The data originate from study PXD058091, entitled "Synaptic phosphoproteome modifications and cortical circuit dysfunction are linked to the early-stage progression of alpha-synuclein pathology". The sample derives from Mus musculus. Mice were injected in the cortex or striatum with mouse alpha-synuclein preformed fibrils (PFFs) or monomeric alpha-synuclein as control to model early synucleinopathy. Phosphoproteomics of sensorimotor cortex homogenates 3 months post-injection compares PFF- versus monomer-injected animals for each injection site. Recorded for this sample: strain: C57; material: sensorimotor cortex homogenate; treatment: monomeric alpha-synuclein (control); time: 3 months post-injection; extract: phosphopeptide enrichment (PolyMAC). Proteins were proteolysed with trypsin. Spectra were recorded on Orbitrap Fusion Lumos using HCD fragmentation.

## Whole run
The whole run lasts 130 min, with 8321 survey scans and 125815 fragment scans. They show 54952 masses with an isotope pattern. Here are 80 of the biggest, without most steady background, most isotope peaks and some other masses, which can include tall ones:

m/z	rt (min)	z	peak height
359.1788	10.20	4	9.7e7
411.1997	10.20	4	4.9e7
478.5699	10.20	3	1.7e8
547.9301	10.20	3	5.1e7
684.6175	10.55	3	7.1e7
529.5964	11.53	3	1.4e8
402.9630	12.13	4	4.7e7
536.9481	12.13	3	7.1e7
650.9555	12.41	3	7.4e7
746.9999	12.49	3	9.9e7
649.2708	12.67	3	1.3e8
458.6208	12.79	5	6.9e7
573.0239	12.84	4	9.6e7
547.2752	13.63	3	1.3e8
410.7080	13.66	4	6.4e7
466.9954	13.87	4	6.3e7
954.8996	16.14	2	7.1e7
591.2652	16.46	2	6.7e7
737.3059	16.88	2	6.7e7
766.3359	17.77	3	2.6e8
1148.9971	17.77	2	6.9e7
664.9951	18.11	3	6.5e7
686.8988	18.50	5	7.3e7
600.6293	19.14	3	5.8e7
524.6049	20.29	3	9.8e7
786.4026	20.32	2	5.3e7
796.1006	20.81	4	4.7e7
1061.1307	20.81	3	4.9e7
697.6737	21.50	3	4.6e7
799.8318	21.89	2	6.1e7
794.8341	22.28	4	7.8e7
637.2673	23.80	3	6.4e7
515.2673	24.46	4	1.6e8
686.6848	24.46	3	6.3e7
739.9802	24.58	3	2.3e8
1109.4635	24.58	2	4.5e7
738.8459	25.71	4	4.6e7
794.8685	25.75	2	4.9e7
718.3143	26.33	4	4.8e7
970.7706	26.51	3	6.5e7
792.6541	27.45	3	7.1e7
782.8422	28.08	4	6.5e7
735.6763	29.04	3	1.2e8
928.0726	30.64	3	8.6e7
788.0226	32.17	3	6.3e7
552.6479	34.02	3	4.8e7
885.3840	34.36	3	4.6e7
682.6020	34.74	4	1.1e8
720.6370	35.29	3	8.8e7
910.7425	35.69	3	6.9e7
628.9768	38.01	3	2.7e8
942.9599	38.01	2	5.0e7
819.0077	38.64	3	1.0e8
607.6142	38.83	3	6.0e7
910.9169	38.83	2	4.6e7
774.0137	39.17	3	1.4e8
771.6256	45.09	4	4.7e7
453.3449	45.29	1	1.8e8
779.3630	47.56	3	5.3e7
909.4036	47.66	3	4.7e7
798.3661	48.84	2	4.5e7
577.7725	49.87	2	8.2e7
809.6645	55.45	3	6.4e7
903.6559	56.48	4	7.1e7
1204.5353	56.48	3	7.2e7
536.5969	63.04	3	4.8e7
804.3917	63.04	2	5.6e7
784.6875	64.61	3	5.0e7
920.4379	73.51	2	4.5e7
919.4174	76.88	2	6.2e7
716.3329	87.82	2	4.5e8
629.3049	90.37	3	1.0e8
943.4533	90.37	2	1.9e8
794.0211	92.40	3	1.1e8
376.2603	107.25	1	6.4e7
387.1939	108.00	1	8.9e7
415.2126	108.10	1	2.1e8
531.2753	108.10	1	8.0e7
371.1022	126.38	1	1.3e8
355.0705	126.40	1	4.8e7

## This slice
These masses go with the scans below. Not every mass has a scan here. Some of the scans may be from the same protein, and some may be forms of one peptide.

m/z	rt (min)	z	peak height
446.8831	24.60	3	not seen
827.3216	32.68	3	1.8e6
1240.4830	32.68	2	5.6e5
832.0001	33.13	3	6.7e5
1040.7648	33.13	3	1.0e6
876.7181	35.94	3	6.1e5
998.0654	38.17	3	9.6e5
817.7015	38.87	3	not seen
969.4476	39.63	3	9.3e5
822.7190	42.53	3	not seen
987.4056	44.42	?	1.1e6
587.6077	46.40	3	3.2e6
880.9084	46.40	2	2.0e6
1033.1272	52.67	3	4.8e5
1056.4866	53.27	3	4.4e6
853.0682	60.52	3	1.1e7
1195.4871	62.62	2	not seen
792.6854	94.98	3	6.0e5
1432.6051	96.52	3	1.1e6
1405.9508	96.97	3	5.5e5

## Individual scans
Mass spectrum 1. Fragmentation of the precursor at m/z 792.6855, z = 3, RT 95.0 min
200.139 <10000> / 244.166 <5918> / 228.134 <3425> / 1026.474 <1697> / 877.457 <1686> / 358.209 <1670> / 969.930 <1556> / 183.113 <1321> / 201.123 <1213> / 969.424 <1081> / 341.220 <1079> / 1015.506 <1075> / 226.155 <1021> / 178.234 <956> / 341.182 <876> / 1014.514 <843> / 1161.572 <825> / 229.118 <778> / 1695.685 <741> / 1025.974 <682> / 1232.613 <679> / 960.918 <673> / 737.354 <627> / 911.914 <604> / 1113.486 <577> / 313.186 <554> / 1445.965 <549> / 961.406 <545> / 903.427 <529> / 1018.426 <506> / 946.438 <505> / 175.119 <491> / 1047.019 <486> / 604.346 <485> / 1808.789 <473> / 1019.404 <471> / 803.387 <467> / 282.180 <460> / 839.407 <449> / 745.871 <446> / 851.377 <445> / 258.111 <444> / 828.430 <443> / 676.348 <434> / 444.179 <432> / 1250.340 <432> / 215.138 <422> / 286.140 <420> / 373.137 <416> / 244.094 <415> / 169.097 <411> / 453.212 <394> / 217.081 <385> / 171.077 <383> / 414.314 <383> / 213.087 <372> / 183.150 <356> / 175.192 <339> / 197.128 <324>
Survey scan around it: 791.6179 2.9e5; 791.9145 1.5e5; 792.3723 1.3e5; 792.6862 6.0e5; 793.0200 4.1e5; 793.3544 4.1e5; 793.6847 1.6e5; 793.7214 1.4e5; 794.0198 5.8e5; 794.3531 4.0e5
Candidates, best first:
- NLIDSMDQEAFHGFS[+79.9663]FVNPK [0.99]
From: Protein kinase C delta type (Prkcd, P28867)
Fragment annotation: 200.139 is a2, 201.123 is int(ID-CO), 226.155 is y2-H2O, 228.134 is b2, 229.118 is int(ID), 244.094 is int(DQ), 244.166 is y2, 258.111 is int(QE), 341.182 is y3-NH3, 341.220 is b3, 358.209 is y3, 373.137 is int(DQE), 604.346 is y5, 877.457 is y8-H3PO4, 911.914 is y16-H3PO4++, 969.424 is y17-H3PO4++, 969.930 is y17-H3PO4++ isotope, 1014.514 is y9-H3PO4, 1018.426 is y17++, 1025.974 is y18-H3PO4++, 1232.613 is y11-H3PO4

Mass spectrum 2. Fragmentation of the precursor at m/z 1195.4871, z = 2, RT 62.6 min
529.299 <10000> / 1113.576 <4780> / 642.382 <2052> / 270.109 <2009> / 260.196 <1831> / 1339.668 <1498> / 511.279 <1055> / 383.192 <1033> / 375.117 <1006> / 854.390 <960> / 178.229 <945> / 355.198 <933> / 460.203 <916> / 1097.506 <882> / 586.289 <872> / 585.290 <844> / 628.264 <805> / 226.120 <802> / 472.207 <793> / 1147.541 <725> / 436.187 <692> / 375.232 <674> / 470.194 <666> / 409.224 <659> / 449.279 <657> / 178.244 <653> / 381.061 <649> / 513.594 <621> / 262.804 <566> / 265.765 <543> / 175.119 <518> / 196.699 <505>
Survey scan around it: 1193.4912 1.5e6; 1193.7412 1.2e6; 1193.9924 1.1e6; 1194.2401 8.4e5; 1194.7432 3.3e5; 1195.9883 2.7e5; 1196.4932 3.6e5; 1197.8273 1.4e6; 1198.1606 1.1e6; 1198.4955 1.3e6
Candidates, best first:
- SDDGLS[+79.9663]AASS[+79.9663]PEPGTSELPGDLK [0.35]
- SDDGLSAAS[+79.9663]S[+79.9663]PEPGTSELPGDLK [0.30]
- S[+79.9663]DDGLSAASS[+79.9663]PEPGTSELPGDLK [0.10]
- SDDGLS[+79.9663]AAS[+79.9663]SPEPGTSELPGDLK [0.10]
From: B-cell lymphoma/leukemia 11B (Bcl11b, Q99PV8)
Fragment annotation for the first candidate: 260.196 is y2, 270.109 is int(PGD), 375.117 is b4, 383.192 is int(LPGD), 529.299 is y5, 585.290 is int(PGTSEL), 628.264 is b7-H3PO4, 642.382 is y6, 1113.576 is y11, 1339.668 is y13

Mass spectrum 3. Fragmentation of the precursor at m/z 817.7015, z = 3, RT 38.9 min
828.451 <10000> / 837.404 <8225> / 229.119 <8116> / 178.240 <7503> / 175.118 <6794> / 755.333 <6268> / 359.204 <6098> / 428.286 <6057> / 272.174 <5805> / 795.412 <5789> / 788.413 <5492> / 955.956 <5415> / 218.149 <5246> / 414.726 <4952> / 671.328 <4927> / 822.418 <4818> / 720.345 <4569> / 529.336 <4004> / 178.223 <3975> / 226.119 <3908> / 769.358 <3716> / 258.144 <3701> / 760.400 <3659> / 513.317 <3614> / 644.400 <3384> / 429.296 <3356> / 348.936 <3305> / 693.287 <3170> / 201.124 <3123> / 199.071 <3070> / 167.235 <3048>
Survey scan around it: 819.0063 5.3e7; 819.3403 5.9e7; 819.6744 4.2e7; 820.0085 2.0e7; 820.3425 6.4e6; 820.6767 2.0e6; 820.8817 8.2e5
Candidates, best first:
- LDNTPAS[+79.9663]PPRS[+79.9663]PTEPSDTPIAK [0.25]
- LDNT[+79.9663]PAS[+79.9663]PPRSPTEPSDTPIAK [0.15]
- LDNT[+79.9663]PASPPRS[+79.9663]PTEPSDTPIAK [0.15]
From: Transforming acidic coiled-coil-containing protein 2 (Tacc2, Q9JJG0), if the peptide is right
Fragment annotation for the first candidate: 201.124 is a2, 218.149 is y2, 229.119 is b2, 414.726 is y8++, 428.286 is y4, 529.336 is y5, 828.451 is y8

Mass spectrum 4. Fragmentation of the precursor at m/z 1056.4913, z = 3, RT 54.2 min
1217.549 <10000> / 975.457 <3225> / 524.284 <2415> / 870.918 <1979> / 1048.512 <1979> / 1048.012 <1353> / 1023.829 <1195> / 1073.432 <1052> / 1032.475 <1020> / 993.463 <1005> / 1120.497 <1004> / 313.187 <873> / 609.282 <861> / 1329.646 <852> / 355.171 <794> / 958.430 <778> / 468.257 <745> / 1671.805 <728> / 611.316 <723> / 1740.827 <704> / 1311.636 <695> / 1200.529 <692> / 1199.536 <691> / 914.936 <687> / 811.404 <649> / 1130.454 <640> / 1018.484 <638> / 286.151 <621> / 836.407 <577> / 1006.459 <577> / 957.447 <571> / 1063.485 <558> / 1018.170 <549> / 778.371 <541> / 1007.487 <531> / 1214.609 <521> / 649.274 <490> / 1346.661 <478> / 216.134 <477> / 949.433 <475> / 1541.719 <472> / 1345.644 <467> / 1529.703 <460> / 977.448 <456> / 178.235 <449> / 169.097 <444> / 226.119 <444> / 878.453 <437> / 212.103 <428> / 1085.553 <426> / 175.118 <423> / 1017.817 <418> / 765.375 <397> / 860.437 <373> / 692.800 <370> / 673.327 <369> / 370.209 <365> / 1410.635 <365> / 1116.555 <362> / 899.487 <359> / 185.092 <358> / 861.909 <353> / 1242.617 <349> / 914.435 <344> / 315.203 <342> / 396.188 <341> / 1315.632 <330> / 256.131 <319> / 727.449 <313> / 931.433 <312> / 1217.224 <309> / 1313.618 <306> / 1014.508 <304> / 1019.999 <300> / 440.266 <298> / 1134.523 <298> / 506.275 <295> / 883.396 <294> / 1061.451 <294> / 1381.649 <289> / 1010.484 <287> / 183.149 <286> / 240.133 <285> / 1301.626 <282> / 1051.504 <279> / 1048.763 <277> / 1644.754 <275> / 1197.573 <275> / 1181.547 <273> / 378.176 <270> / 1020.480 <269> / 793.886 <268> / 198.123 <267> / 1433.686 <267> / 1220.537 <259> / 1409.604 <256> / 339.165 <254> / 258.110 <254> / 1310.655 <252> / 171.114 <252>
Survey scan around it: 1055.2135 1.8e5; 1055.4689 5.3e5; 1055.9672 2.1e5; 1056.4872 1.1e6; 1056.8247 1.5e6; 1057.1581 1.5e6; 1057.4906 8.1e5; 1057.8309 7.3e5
Candidates, best first:
- T[+79.9663]PSSPSKSPASFEIPASTTEADGDGLNKPAK [0.30]
- TPSSPSKS[+79.9663]PASFEIPASTTEADGDGLNKPAK [0.25]
- TPSS[+79.9663]PSKSPASFEIPASTTEADGDGLNKPAK [0.20]
- TPS[+79.9663]SPSKSPASFEIPASTTEADGDGLNKPAK [0.05]
From: Transforming acidic coiled-coil-containing protein 2 (Tacc2, Q9JJG0), if the peptide is right
Fragment annotation for the first candidate: 315.203 is y3, 727.449 is y7, 836.407 is y17++, 899.487 is y9, 977.448 is b19++, 1014.508 is y10, 1023.829 is precursor-H3PO4+++, 1085.553 is y11, 1197.573 is y12-NH3, 1200.529 is b25-H3PO4++, 1214.609 is y12, 1315.632 is y13, 1671.805 is y17
Probable co-eluting peptide: RES[+79.9663]LTSFGNGPLSPGGPSKPGGGGGGPGSSSTSR, 3+, precursor 1056.16. Ions: 175.118 is y1, 286.151 is b2, 949.433 is y11, 1120.497 is y14, 1217.549 is y15, 1345.644 is y16

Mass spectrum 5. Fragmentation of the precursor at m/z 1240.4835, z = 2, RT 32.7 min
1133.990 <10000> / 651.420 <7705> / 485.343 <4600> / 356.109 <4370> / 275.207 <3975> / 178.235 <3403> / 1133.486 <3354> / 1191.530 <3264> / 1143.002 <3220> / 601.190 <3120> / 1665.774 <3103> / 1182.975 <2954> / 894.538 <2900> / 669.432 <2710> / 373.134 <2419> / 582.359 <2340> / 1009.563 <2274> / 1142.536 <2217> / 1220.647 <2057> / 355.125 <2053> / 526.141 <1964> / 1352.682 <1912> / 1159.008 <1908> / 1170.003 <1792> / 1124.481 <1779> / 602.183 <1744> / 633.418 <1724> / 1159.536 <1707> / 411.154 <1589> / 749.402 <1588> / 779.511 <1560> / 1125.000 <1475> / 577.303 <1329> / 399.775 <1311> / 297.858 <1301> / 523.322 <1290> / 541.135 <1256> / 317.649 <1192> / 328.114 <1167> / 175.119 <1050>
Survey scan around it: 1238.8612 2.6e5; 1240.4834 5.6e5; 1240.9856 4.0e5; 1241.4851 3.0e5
Candidates, best first:
- QDEMDES[+79.9663]DDDLDDKPS[+79.9663]PIKK [0.90]
From: Arf-GAP with SH3 domain, ANK repeat and PH domain-containing protein 1 (Asap1, Q9QWY8)
Fragment annotation: 275.207 is y2, 355.125 is b3-H2O, 356.109 is b3-NH3, 373.134 is b3, 485.343 is y4, 601.190 is b5-H2O, 651.420 is y6-H3PO4, 749.402 is y6, 779.511 is y7-H3PO4, 894.538 is y8-H3PO4, 1009.563 is y9-H3PO4

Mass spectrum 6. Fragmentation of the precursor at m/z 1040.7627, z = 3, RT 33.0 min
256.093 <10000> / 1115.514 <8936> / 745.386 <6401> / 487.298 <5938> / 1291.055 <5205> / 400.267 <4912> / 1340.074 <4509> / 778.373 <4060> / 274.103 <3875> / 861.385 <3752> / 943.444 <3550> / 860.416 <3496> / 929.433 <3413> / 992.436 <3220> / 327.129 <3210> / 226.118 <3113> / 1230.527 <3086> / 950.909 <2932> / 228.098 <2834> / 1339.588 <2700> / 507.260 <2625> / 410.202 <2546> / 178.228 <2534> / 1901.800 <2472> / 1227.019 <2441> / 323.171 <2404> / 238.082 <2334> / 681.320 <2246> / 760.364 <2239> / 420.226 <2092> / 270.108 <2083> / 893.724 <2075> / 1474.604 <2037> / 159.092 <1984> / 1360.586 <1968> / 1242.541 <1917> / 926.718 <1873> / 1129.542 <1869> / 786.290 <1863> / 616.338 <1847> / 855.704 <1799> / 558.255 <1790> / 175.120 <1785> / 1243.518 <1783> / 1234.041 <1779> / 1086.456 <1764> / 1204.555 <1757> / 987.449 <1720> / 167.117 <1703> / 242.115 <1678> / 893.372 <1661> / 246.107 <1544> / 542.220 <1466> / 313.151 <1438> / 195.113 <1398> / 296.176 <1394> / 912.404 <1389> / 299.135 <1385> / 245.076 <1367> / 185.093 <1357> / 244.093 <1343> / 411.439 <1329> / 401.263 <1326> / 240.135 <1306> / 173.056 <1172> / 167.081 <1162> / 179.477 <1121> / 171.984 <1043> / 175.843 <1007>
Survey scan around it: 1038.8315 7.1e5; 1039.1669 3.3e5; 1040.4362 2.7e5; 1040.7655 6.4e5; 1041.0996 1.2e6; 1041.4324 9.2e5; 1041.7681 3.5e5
Candidates, best first:
- DGTAPPPQSPSSPGSGQDEDWS[+79.9663]DEESPRK [0.99]
From: Protein kinase C and casein kinase II substrate protein 3 (Pacsin3, Q99JB8)
Fragment annotation: 159.092 is immonium W, 167.081 is int(SP-H2O), 167.117 is int(PP-CO), 173.056 is b2, 185.093 is int(SP), 195.113 is int(PP), 226.118 is int(PQ), 242.115 is int(SPG), 244.093 is int(QD), 245.076 is int(DE), 246.107 is a3, 256.093 is b3-H2O, 274.103 is b3, 299.135 is int(PGSG), 313.151 is int(PQS), 323.171 is int(PPQ), 327.129 is b4-H2O, 400.267 is y3, 410.202 is int(PPQS), 420.226 is int(PPPQ), 487.298 is y4, 507.260 is int(PPPQS), 542.220 is int(PGSGQD), 558.255 is y9-H3PO4++, 616.338 is y5, 745.386 is y6, 860.416 is y7, 929.433 is y8-H3PO4, 950.909 is y17-H3PO4++, 1086.456 is y20-H3PO4++, 1115.514 is y9-H3PO4, 1230.527 is y10-H3PO4, 1242.541 is y23-H3PO4++, 1291.055 is y24-H3PO4++, 1339.588 is y25-H3PO4++, 1474.604 is y27++

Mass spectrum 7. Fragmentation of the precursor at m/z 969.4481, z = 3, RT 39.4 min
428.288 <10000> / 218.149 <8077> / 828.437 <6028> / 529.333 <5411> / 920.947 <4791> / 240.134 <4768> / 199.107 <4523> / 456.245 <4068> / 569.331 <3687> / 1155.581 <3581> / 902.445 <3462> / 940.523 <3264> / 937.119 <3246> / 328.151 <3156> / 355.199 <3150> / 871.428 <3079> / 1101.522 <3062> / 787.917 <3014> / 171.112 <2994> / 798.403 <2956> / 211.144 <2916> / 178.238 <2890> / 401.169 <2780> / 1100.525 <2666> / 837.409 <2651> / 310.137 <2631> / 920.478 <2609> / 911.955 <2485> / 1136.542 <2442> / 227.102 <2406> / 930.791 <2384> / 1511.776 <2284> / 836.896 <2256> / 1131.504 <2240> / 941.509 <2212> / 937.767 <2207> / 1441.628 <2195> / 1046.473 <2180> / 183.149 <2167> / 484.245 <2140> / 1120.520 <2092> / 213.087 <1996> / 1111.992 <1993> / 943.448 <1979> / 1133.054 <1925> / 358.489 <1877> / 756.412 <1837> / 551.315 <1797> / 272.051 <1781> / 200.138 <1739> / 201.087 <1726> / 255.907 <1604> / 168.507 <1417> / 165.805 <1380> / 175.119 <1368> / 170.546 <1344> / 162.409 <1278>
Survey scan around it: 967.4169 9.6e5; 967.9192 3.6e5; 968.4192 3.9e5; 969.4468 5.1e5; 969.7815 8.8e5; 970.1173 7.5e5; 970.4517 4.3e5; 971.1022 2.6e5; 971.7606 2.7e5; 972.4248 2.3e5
Candidates, best first:
- TPEKLDNTPAS[+79.9663]PPRS[+79.9663]PTEPSDTPIAK [0.65]
- TPEKLDNT[+79.9663]PASPPRS[+79.9663]PTEPSDTPIAK [0.30]
From: Transforming acidic coiled-coil-containing protein 2 (Tacc2, Q9JJG0)
Fragment annotation for the first candidate: 171.112 is a2, 183.149 is int(PI-CO), 199.107 is b2, 200.138 is y2-H2O, 211.144 is int(PI), 218.149 is y2, 227.102 is int(PE), 310.137 is b3-H2O, 328.151 is b3, 355.199 is int(PEK), 401.169 is int(PSDT), 428.288 is y4, 456.245 is b4, 529.333 is y5, 551.315 is b5-H2O, 569.331 is b5, 787.917 is y15-H3PO4++, 798.403 is b7, 828.437 is y8, 836.896 is y15++, 871.428 is y16-H3PO4++, 1046.473 is y19-NH3++, 1111.992 is y20++, 1120.520 is y21-H3PO4++, 1136.542 is b11-H3PO4, 1155.581 is y11

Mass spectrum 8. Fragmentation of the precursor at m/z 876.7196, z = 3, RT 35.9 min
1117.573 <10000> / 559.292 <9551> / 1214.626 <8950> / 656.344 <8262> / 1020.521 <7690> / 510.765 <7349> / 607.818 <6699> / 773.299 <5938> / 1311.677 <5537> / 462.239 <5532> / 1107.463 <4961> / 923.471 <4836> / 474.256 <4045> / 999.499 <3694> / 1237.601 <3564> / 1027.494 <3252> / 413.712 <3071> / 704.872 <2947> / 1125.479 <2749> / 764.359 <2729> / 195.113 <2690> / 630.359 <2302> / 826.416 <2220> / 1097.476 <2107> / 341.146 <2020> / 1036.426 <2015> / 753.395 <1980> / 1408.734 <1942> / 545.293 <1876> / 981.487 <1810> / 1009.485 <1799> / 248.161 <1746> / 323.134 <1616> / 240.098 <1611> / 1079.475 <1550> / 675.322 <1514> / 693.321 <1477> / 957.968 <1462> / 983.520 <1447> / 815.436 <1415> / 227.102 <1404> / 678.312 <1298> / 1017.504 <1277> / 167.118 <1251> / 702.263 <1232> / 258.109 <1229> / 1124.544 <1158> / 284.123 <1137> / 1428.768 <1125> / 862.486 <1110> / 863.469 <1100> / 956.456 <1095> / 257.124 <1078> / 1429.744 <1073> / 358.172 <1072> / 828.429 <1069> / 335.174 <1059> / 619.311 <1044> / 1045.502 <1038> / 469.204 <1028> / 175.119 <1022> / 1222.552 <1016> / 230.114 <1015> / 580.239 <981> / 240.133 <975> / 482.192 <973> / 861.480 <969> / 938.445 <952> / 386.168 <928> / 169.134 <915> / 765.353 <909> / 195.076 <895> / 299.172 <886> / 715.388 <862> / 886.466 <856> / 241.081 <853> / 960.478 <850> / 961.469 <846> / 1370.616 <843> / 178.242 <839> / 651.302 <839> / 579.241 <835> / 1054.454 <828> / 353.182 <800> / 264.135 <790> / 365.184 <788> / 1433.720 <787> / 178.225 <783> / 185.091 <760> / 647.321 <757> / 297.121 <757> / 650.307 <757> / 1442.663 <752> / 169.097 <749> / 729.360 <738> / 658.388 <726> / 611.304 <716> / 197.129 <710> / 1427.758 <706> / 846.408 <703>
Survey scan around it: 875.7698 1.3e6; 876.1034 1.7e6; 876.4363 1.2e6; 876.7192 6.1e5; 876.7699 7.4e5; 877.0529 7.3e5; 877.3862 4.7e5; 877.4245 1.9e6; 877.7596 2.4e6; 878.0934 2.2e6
Candidates, best first:
- ETQQEPGEES[+79.9663]PVPSEEHLAPETK [0.85]
From: Transforming acidic coiled-coil-containing protein 2 (Tacc2, Q9JJG0)
Fragment annotation: 248.161 is y2, 341.146 is b3-H2O, 469.204 is b4-H2O, 474.256 is y4, 545.293 is y5, 619.311 is y11++, 658.388 is y6, 957.968 is y18-H3PO4++, 1237.601 is y11, 1433.720 is y13

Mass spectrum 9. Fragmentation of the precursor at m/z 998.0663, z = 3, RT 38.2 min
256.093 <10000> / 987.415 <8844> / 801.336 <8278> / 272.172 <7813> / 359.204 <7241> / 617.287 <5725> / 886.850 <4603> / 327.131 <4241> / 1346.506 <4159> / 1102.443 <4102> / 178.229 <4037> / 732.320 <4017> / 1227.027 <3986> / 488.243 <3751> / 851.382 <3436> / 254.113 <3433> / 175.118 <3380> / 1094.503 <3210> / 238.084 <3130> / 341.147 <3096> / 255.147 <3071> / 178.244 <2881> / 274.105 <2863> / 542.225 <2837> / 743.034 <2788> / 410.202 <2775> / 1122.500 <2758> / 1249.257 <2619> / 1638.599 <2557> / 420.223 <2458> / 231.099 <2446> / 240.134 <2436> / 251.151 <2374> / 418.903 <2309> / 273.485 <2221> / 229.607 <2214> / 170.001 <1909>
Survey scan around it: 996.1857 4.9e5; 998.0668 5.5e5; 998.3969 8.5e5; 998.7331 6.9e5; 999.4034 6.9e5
Relative to scan 6, this peptide measures about 128.09 Da lighter. Recurring here: scan 6's b3. Moved by the same mass: scan 6's y3 to 272.172 (y2 here), y4 to 359.204 (y3 here), y5 to 488.243 (y4 here), y6 to 617.287 (y5 here), y7 to 732.320 (y6 here).
Candidates, best first:
- DGTAPPPQSPSSPGSGQDEDWS[+79.9663]DEESPR [0.99]
From: Protein kinase C and casein kinase II substrate protein 3 (Pacsin3, Q99JB8)
Fragment annotation: 175.118 is y1, 255.147 is y2-NH3, 256.093 is b3-H2O, 272.172 is y2, 274.105 is b3, 327.131 is b4-H2O, 359.204 is y3, 410.202 is int(PPQS), 420.223 is int(PPPQ), 488.243 is y4, 617.287 is y5, 732.320 is y6, 801.336 is y7-H3PO4, 851.382 is b9, 886.850 is y16-H3PO4++, 987.415 is y8-H3PO4, 1094.503 is a12, 1102.443 is y9-H3PO4, 1122.500 is b12, 1227.027 is y23-H3PO4++, 1346.506 is y11-H3PO4

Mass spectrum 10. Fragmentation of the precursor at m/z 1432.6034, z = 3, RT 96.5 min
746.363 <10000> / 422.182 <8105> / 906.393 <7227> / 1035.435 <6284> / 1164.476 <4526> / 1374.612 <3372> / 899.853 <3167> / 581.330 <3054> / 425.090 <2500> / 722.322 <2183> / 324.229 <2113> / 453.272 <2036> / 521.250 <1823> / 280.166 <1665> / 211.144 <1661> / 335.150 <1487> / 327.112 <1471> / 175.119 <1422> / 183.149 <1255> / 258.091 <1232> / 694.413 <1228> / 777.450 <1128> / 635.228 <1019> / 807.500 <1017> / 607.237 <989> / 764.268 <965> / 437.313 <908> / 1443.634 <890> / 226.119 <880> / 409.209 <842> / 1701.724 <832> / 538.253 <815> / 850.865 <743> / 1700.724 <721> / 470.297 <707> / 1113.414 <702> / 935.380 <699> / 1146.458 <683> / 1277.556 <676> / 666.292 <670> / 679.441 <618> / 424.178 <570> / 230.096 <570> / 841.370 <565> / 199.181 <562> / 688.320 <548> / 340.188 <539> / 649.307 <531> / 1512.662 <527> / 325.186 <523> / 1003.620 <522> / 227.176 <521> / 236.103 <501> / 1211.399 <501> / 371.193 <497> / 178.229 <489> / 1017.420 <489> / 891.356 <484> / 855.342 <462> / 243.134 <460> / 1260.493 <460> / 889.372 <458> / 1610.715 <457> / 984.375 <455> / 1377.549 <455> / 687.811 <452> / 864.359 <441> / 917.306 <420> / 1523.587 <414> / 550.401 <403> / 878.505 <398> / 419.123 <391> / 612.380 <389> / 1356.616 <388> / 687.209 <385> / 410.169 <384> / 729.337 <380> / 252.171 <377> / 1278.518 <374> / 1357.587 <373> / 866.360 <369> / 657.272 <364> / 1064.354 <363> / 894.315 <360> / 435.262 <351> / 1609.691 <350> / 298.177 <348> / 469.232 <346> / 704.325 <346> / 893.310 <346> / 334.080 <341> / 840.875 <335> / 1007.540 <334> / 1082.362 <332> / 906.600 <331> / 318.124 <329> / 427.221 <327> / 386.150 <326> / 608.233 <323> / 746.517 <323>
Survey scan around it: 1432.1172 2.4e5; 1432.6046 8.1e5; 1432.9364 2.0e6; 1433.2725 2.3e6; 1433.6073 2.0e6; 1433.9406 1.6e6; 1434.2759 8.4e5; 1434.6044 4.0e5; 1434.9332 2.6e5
Candidates, best first:
- LIPLLEQPVTEDDS[+79.9663]EEEFFDAPC[+57.0215]S[+79.9663]PLEEC[+57.0215]PQVSC[+57.0215]R [0.50]
- LIPLLEQPVT[+79.9663]EDDSEEEFFDAPC[+57.0215]S[+79.9663]PLEEC[+57.0215]PQVSC[+57.0215]R [0.50]
From: Intermembrane lipid transfer protein VPS13A (Vps13a, Q5H8C4)
Fragment annotation for the first candidate: 175.119 is y1, 183.149 is int(IP-CO), 199.181 is a2, 211.144 is int(IP), 226.119 is int(QP), 227.176 is b2, 230.096 is int(PC[+57.0215]-CO), 243.134 is int(LE), 258.091 is int(PC[+57.0215]), 280.166 is int(PVT-H2O), 298.177 is int(PVT), 318.124 is y2-NH3, 324.229 is b3, 325.186 is int(QPV), 335.150 is y2, 340.188 is int(PLE), 371.193 is int(LEQ), 386.150 is int(C[+57.0215]PQ), 410.169 is int(FFD), 419.123 is int(EEC[+57.0215]), 422.182 is y3, 425.090 is int(PC[+57.0215]S[+79.9663]), 427.221 is int(PVTE), 437.313 is b4, 453.272 is int(PLLE), 469.232 is int(PLEE), 521.250 is y4, 550.401 is b5, 581.330 is int(PLLEQ), 635.228 is int(PC[+57.0215]S[+79.9663]PL), 649.307 is y5, 657.272 is int(PVTEDD), 679.441 is b6, 687.811 is y11++, 722.322 is y12-H3PO4++, 729.337 is y6-NH3, 746.363 is y6, 764.268 is int(PC[+57.0215]S[+79.9663]PLE), 807.500 is b7, 850.865 is y14-H3PO4++, 889.372 is y7-NH3, 899.853 is y14++, 906.393 is y7, 935.380 is y15++, 984.375 is y16-NH3++, 1003.620 is b9, 1017.420 is y8-H2O, 1035.435 is y8, 1146.458 is y9-H2O, 1164.476 is y9, 1260.493 is y20-NH3++, 1277.556 is y10, 1356.616 is y11-H2O, 1357.587 is y11-NH3, 1374.612 is y11, 1443.634 is y12-H3PO4, 1700.724 is y14-H3PO4, 1701.724 is y14-H3PO4 isotope

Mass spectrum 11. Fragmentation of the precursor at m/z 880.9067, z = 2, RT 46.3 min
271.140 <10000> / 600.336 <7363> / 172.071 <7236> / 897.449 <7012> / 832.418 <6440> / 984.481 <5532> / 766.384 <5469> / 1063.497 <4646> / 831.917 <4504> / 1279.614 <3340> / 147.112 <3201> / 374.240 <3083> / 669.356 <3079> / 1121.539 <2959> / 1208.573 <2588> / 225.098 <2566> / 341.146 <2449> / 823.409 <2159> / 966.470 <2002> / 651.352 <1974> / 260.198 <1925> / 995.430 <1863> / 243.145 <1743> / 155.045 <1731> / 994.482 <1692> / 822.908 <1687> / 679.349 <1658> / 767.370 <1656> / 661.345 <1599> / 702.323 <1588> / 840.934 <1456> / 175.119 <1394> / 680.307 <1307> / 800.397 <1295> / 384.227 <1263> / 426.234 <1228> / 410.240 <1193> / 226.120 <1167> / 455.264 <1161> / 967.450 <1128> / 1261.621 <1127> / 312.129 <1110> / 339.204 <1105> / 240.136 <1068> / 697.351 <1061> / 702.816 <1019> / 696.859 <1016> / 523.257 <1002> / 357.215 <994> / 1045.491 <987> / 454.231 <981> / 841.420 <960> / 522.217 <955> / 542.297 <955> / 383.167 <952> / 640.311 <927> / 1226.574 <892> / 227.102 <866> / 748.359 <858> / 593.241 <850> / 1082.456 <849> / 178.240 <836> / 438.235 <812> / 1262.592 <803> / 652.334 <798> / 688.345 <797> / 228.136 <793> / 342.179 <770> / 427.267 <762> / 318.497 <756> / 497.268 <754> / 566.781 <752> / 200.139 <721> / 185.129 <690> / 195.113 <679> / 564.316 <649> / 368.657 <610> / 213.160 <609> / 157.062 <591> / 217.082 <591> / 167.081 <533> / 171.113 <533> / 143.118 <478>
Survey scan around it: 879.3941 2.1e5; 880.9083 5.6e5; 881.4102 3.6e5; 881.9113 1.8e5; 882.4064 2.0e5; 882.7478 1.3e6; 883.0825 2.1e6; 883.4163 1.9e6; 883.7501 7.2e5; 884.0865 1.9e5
Candidates, best first:
- GNVLASHSPMS[+79.9663]PENIK [0.99]
From: Dedicator of cytokinesis protein 3 (Dock3, Q8CIQ7)
Fragment annotation: 147.112 is y1, 155.045 is b2-NH3, 172.071 is b2, 185.129 is int(LA), 200.139 is int(NI-CO), 213.160 is int(VL), 225.098 is int(SH), 227.102 is int(PE), 228.136 is int(NI), 243.145 is a3, 260.198 is y2, 271.140 is b3, 312.129 is int(SHS), 341.146 is int(PEN), 357.215 is y3-NH3, 374.240 is y3, 383.167 is int(ASHS), 384.227 is b4, 427.267 is a5, 438.235 is b5-NH3, 454.231 is int(PENI), 455.264 is b5, 542.297 is b6, 600.336 is y5, 640.311 is y12-H3PO4++, 661.345 is b7-H2O, 669.356 is y6-H3PO4, 679.349 is b7, 696.859 is y13-H3PO4++, 702.323 is b14-H3PO4++, 748.359 is b8-H2O, 766.384 is b8, 800.397 is y7-H3PO4, 831.917 is precursor-H3PO4++, 832.418 is precursor-H3PO4++ isotope, 897.449 is y8-H3PO4, 984.481 is y9-H3PO4, 994.482 is b10, 995.430 is y8, 1063.497 is b11-H3PO4, 1082.456 is y9, 1121.539 is y10-H3PO4, 1208.573 is y11-H3PO4, 1279.614 is y12-H3PO4

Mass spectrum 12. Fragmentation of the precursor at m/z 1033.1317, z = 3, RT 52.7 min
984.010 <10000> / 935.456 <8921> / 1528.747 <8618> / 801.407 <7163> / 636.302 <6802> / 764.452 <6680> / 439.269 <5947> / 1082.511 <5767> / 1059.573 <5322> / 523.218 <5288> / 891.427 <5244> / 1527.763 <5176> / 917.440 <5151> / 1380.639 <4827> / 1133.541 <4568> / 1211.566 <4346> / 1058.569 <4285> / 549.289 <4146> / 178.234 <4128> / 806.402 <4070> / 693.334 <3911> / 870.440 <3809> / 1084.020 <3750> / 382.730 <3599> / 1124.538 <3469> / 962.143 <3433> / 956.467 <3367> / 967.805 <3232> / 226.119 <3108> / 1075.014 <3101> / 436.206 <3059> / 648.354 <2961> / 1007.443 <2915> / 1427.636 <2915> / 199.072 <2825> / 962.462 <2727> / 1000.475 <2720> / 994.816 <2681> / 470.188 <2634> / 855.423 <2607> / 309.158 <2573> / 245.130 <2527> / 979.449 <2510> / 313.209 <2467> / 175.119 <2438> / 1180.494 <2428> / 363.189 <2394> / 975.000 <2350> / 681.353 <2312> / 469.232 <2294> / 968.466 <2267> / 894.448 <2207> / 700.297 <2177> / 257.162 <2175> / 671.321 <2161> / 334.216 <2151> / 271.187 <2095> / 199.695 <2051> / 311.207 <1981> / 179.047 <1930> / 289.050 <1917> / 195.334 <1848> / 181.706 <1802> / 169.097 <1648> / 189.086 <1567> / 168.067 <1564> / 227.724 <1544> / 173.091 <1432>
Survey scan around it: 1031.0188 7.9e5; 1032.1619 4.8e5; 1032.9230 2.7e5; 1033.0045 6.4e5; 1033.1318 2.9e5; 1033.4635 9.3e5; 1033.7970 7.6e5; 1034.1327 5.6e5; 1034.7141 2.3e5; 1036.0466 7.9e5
Candidates, best first:
- RRPVSVS[+79.9663]PSSS[+79.9663]QEISENQYAVIC[+57.0215]SEK [0.35]
- RRPVSVS[+79.9663]PSS[+79.9663]SQEISENQYAVIC[+57.0215]SEK [0.20]
- RRPVSVS[+79.9663]PS[+79.9663]SSQEISENQYAVIC[+57.0215]SEK [0.15]
- RRPVSVS[+79.9663]PSSSQEIS[+79.9663]ENQYAVIC[+57.0215]SEK [0.10]
From: Syntaxin-binding protein 5 (Stxbp5, Q8K400), if the peptide is right
Fragment annotation for the first candidate: 173.091 is y3-H2O++, 313.209 is b2, 363.189 is y3, 382.730 is b7-H3PO4++, 523.218 is y4, 636.302 is y5, 764.452 is b7-H3PO4, 806.402 is y7, 1000.475 is precursor-H3PO4+++, 1133.541 is b10, 1211.566 is y10, 1427.636 is y12

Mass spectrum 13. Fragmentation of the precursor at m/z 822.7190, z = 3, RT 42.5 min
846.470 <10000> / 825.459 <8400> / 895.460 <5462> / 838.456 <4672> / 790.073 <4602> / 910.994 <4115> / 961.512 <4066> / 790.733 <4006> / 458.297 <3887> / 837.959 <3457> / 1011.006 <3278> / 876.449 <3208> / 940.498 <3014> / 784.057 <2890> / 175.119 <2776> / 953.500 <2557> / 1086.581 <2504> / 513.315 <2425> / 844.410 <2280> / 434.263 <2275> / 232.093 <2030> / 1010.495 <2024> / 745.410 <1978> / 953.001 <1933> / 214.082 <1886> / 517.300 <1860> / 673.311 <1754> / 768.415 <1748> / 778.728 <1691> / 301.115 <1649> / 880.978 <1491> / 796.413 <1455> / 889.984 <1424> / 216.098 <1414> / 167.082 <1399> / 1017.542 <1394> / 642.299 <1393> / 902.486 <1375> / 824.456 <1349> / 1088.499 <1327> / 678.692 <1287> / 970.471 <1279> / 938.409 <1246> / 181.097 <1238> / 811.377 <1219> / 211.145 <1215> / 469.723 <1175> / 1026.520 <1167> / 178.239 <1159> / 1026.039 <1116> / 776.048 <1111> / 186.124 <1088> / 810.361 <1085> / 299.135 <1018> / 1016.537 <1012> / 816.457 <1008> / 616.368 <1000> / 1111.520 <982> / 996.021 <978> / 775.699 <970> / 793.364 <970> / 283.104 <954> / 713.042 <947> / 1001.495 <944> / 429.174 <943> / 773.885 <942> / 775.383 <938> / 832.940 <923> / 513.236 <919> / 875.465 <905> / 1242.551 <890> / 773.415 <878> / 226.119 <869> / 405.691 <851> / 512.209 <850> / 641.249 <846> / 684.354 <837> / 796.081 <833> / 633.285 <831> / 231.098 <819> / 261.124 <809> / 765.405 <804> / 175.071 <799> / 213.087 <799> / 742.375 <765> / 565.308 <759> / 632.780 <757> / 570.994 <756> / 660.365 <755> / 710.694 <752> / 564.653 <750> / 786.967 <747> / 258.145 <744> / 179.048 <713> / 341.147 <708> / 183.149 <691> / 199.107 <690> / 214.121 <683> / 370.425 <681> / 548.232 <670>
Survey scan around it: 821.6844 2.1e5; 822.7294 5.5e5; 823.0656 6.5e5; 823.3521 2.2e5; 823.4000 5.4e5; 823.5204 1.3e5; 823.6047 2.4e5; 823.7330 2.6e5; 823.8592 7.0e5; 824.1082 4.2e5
Candidates, best first:
- KLNDSDHQSSTS[+79.9663]PLMEGTPTIK [0.65]
- KLNDSDHQSST[+79.9663]SPLMEGTPTIK [0.10]
- KLNDSDHQSS[+79.9663]TSPLMEGTPTIK [0.10]
From: Vam6/Vps39-like protein (Vps39, Q8R5L3)
Fragment annotation for the first candidate: 405.691 is b7++, 458.297 is y4, 469.723 is b8++, 513.236 is b9++, 616.368 is y6, 673.311 is b6, 745.410 is y7, 876.449 is y8, 1086.581 is y10, 1111.520 is b21-H3PO4++

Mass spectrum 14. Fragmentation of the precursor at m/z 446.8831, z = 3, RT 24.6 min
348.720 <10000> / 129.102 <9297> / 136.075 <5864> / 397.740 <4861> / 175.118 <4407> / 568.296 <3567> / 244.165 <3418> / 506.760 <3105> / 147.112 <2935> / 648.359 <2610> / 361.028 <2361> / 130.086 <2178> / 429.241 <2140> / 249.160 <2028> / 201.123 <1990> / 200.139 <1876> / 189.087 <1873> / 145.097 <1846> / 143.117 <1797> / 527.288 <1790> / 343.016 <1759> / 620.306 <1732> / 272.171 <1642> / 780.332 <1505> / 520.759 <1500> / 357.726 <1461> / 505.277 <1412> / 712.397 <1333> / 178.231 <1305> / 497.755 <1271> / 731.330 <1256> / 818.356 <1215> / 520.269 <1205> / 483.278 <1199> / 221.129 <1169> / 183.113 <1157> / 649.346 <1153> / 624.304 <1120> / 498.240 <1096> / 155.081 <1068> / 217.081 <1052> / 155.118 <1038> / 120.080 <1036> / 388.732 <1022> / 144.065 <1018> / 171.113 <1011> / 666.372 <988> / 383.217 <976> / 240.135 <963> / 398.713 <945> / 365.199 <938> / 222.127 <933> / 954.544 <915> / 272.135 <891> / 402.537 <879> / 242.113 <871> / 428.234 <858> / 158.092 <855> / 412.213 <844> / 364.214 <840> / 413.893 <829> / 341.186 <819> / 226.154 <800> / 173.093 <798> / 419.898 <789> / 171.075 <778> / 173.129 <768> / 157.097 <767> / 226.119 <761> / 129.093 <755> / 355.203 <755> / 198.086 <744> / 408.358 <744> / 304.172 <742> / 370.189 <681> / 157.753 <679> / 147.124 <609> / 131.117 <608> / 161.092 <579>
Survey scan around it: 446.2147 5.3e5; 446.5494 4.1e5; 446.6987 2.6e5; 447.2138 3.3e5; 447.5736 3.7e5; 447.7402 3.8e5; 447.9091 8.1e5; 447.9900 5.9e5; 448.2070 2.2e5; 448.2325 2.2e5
Candidates, best first: not identified

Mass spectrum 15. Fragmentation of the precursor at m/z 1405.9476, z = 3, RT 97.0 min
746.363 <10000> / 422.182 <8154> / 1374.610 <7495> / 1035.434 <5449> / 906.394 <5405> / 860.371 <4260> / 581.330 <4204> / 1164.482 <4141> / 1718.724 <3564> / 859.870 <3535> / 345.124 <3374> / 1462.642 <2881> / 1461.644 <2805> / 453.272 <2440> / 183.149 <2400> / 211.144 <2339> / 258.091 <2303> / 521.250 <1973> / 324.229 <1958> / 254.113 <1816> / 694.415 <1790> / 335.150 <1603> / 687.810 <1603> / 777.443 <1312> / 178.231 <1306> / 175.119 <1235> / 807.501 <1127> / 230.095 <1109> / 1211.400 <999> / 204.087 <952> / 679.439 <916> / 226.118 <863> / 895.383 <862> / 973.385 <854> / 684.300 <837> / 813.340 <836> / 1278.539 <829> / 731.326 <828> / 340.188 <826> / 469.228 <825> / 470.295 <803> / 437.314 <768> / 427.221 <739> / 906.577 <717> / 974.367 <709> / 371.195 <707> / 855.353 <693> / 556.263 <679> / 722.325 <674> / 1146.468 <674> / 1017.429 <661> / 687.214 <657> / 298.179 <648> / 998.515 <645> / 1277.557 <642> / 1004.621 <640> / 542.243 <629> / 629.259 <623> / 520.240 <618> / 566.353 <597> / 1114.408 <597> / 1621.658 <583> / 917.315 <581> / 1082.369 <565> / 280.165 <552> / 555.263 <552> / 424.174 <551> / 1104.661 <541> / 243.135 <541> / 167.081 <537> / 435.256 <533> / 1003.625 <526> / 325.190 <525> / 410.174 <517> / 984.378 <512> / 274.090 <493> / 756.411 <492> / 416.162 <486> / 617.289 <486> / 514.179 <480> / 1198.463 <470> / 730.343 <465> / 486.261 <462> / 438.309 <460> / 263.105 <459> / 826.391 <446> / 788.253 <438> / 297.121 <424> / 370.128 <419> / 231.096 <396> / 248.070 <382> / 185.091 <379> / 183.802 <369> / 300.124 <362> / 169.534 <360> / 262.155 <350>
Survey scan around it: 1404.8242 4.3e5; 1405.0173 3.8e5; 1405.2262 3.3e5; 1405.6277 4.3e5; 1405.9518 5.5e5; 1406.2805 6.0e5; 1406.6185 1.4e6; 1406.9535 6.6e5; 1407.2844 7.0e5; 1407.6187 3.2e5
Candidates, best first:
- LIPLLEQPVTEDDS[+79.9663]EEEFFDAPC[+57.0215]SPLEEC[+57.0215]PQVSC[+57.0215]R [0.80]
- LIPLLEQPVT[+79.9663]EDDSEEEFFDAPC[+57.0215]SPLEEC[+57.0215]PQVSC[+57.0215]R [0.15]
From: Intermembrane lipid transfer protein VPS13A (Vps13a, Q5H8C4)
Fragment annotation for the first candidate: 167.081 is int(SP-H2O), 175.119 is y1, 183.149 is int(IP-CO), 185.091 is int(SP), 211.144 is int(IP), 226.118 is int(QP), 230.095 is int(PC[+57.0215]-CO), 231.096 is int(TE), 243.135 is int(LE), 248.070 is int(C[+57.0215]S), 258.091 is int(PC[+57.0215]), 324.229 is b3, 325.190 is int(QPV), 335.150 is y2, 340.188 is int(PLE), 345.124 is int(PC[+57.0215]S), 371.195 is int(LEQ), 410.174 is int(FFD), 416.162 is int(APC[+57.0215]S), 422.182 is y3, 427.221 is int(PVTE), 437.314 is b4, 453.272 is int(PLLE), 469.228 is int(PLEE), 521.250 is y4, 542.243 is int(PVTED), 555.263 is int(PC[+57.0215]SPL), 581.330 is int(PLLEQ), 629.259 is int(PLEEC[+57.0215]), 679.439 is b6, 684.300 is int(PC[+57.0215]SPLE), 687.810 is y11++, 722.325 is y12-H2O++, 731.326 is y12++, 746.363 is y6, 807.501 is b7, 859.870 is y14++, 860.371 is y14++ isotope, 895.383 is y15++, 906.394 is y7, 1003.625 is b9, 1004.621 is b9 isotope, 1017.429 is y8-H2O, 1035.434 is y8, 1104.661 is b10, 1146.468 is y9-H2O, 1164.482 is y9, 1277.557 is y10, 1374.610 is y11, 1461.644 is y12, 1462.642 is y12 isotope, 1621.658 is y13, 1718.724 is y14

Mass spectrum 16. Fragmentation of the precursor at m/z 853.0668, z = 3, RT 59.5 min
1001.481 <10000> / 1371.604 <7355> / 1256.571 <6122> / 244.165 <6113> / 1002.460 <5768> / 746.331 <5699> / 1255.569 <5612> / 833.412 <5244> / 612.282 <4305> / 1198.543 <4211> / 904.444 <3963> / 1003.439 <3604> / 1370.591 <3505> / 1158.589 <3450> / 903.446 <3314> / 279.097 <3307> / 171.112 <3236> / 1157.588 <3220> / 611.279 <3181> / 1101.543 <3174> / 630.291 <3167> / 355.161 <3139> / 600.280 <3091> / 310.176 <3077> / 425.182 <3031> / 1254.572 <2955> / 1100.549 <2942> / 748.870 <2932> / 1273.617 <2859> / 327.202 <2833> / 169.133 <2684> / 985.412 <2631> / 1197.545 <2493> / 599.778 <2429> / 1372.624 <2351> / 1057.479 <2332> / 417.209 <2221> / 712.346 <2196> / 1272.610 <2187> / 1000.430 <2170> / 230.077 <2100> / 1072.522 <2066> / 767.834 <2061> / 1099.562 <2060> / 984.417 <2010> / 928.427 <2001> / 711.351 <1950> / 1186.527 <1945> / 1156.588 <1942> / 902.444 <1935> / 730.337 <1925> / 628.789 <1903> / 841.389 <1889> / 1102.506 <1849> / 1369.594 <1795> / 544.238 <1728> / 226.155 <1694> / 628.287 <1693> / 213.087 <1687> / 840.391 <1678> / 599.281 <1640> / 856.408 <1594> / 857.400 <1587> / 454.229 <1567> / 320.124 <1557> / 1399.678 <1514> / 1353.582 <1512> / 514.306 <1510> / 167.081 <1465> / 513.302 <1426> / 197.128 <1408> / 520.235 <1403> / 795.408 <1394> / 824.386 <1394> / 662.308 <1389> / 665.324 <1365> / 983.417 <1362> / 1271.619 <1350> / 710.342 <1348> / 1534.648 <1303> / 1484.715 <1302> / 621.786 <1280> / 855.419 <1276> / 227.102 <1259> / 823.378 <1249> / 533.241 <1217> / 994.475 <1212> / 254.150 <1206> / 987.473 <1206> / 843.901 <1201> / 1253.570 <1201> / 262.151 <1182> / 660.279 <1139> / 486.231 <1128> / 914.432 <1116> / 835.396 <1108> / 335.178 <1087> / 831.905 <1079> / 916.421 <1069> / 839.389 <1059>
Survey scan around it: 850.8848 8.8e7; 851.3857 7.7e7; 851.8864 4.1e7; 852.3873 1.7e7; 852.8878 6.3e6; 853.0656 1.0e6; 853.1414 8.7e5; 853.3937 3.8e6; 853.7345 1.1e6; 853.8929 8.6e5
Candidates, best first:
- AAETVPDLPS[+79.9663]PPTEAPAPASNTSTR [0.85]
From: TOM1-like protein 2 (Tom1l2, Q5SRX1)
Fragment annotation: 355.161 is b4-H2O, 417.209 is y8++, 454.229 is b5-H2O, 665.324 is y6, 748.870 is y15++, 823.378 is y16-H2O++, 831.905 is y17-H3PO4++, 833.412 is y8, 904.444 is y9, 928.427 is y18-H2O++, 994.475 is y20-H3PO4++, 1072.522 is y11, 1157.588 is b12-H3PO4, 1158.589 is b12-H3PO4 isotope, 1255.569 is b12, 1256.571 is b12 isotope, 1399.678 is y14

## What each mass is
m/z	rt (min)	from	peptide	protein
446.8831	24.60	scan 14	unknown	-
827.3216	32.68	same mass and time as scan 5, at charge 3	QDEMDES[+79.9663]DDDLDDKPS[+79.9663]PIKK	Asap1
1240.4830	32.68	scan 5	QDEMDES[+79.9663]DDDLDDKPS[+79.9663]PIKK	Asap1
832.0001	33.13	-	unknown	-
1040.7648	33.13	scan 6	DGTAPPPQSPSSPGSGQDEDWS[+79.9663]DEESPRK	Pacsin3
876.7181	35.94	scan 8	ETQQEPGEES[+79.9663]PVPSEEHLAPETK	Tacc2
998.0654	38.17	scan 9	DGTAPPPQSPSSPGSGQDEDWS[+79.9663]DEESPR	Pacsin3
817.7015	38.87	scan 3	LDNTPAS[+79.9663]PPRS[+79.9663]PTEPSDTPIAK (only a guess)	Tacc2, if the peptide is right
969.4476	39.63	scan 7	TPEKLDNTPAS[+79.9663]PPRS[+79.9663]PTEPSDTPIAK (site uncertain)	Tacc2
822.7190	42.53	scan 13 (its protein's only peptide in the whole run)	KLNDSDHQSSTS[+79.9663]PLMEGTPTIK (site uncertain)	Vps39 (rests on one peptide)
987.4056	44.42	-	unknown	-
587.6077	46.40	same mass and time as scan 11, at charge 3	GNVLASHSPMS[+79.9663]PENIK	Dock3
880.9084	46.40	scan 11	GNVLASHSPMS[+79.9663]PENIK	Dock3
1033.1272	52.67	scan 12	RRPVSVS[+79.9663]PSSS[+79.9663]QEISENQYAVIC[+57.0215]SEK (only a guess)	Stxbp5, if the peptide is right
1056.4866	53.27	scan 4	T[+79.9663]PSSPSKSPASFEIPASTTEADGDGLNKPAK (only a guess)	Tacc2, if the peptide is right
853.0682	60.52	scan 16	AAETVPDLPS[+79.9663]PPTEAPAPASNTSTR	Tom1l2
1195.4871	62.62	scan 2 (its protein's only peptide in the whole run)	SDDGLS[+79.9663]AASS[+79.9663]PEPGTSELPGDLK (site uncertain)	Bcl11b (rests on one peptide)
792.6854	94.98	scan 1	NLIDSMDQEAFHGFS[+79.9663]FVNPK	Prkcd
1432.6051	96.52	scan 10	LIPLLEQPVTEDDS[+79.9663]EEEFFDAPC[+57.0215]S[+79.9663]PLEEC[+57.0215]PQVSC[+57.0215]R (site uncertain)	Vps13a
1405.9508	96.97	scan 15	LIPLLEQPVTEDDS[+79.9663]EEEFFDAPC[+57.0215]SPLEEC[+57.0215]PQVSC[+57.0215]R (site uncertain)	Vps13a

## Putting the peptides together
- Scans 6 and 9: 2 peptides of Protein kinase C and casein kinase II substrate protein 3 (Pacsin3, Q99JB8). These scans cover residues 333-361 of its 424 residues.
- Scans 7 and 8: 2 peptides of Transforming acidic coiled-coil-containing protein 2 (Tacc2, Q9JJG0). These scans cover residues 345-367 and 500-525 of its 1149 residues. Scans 3 and 4 may belong here too.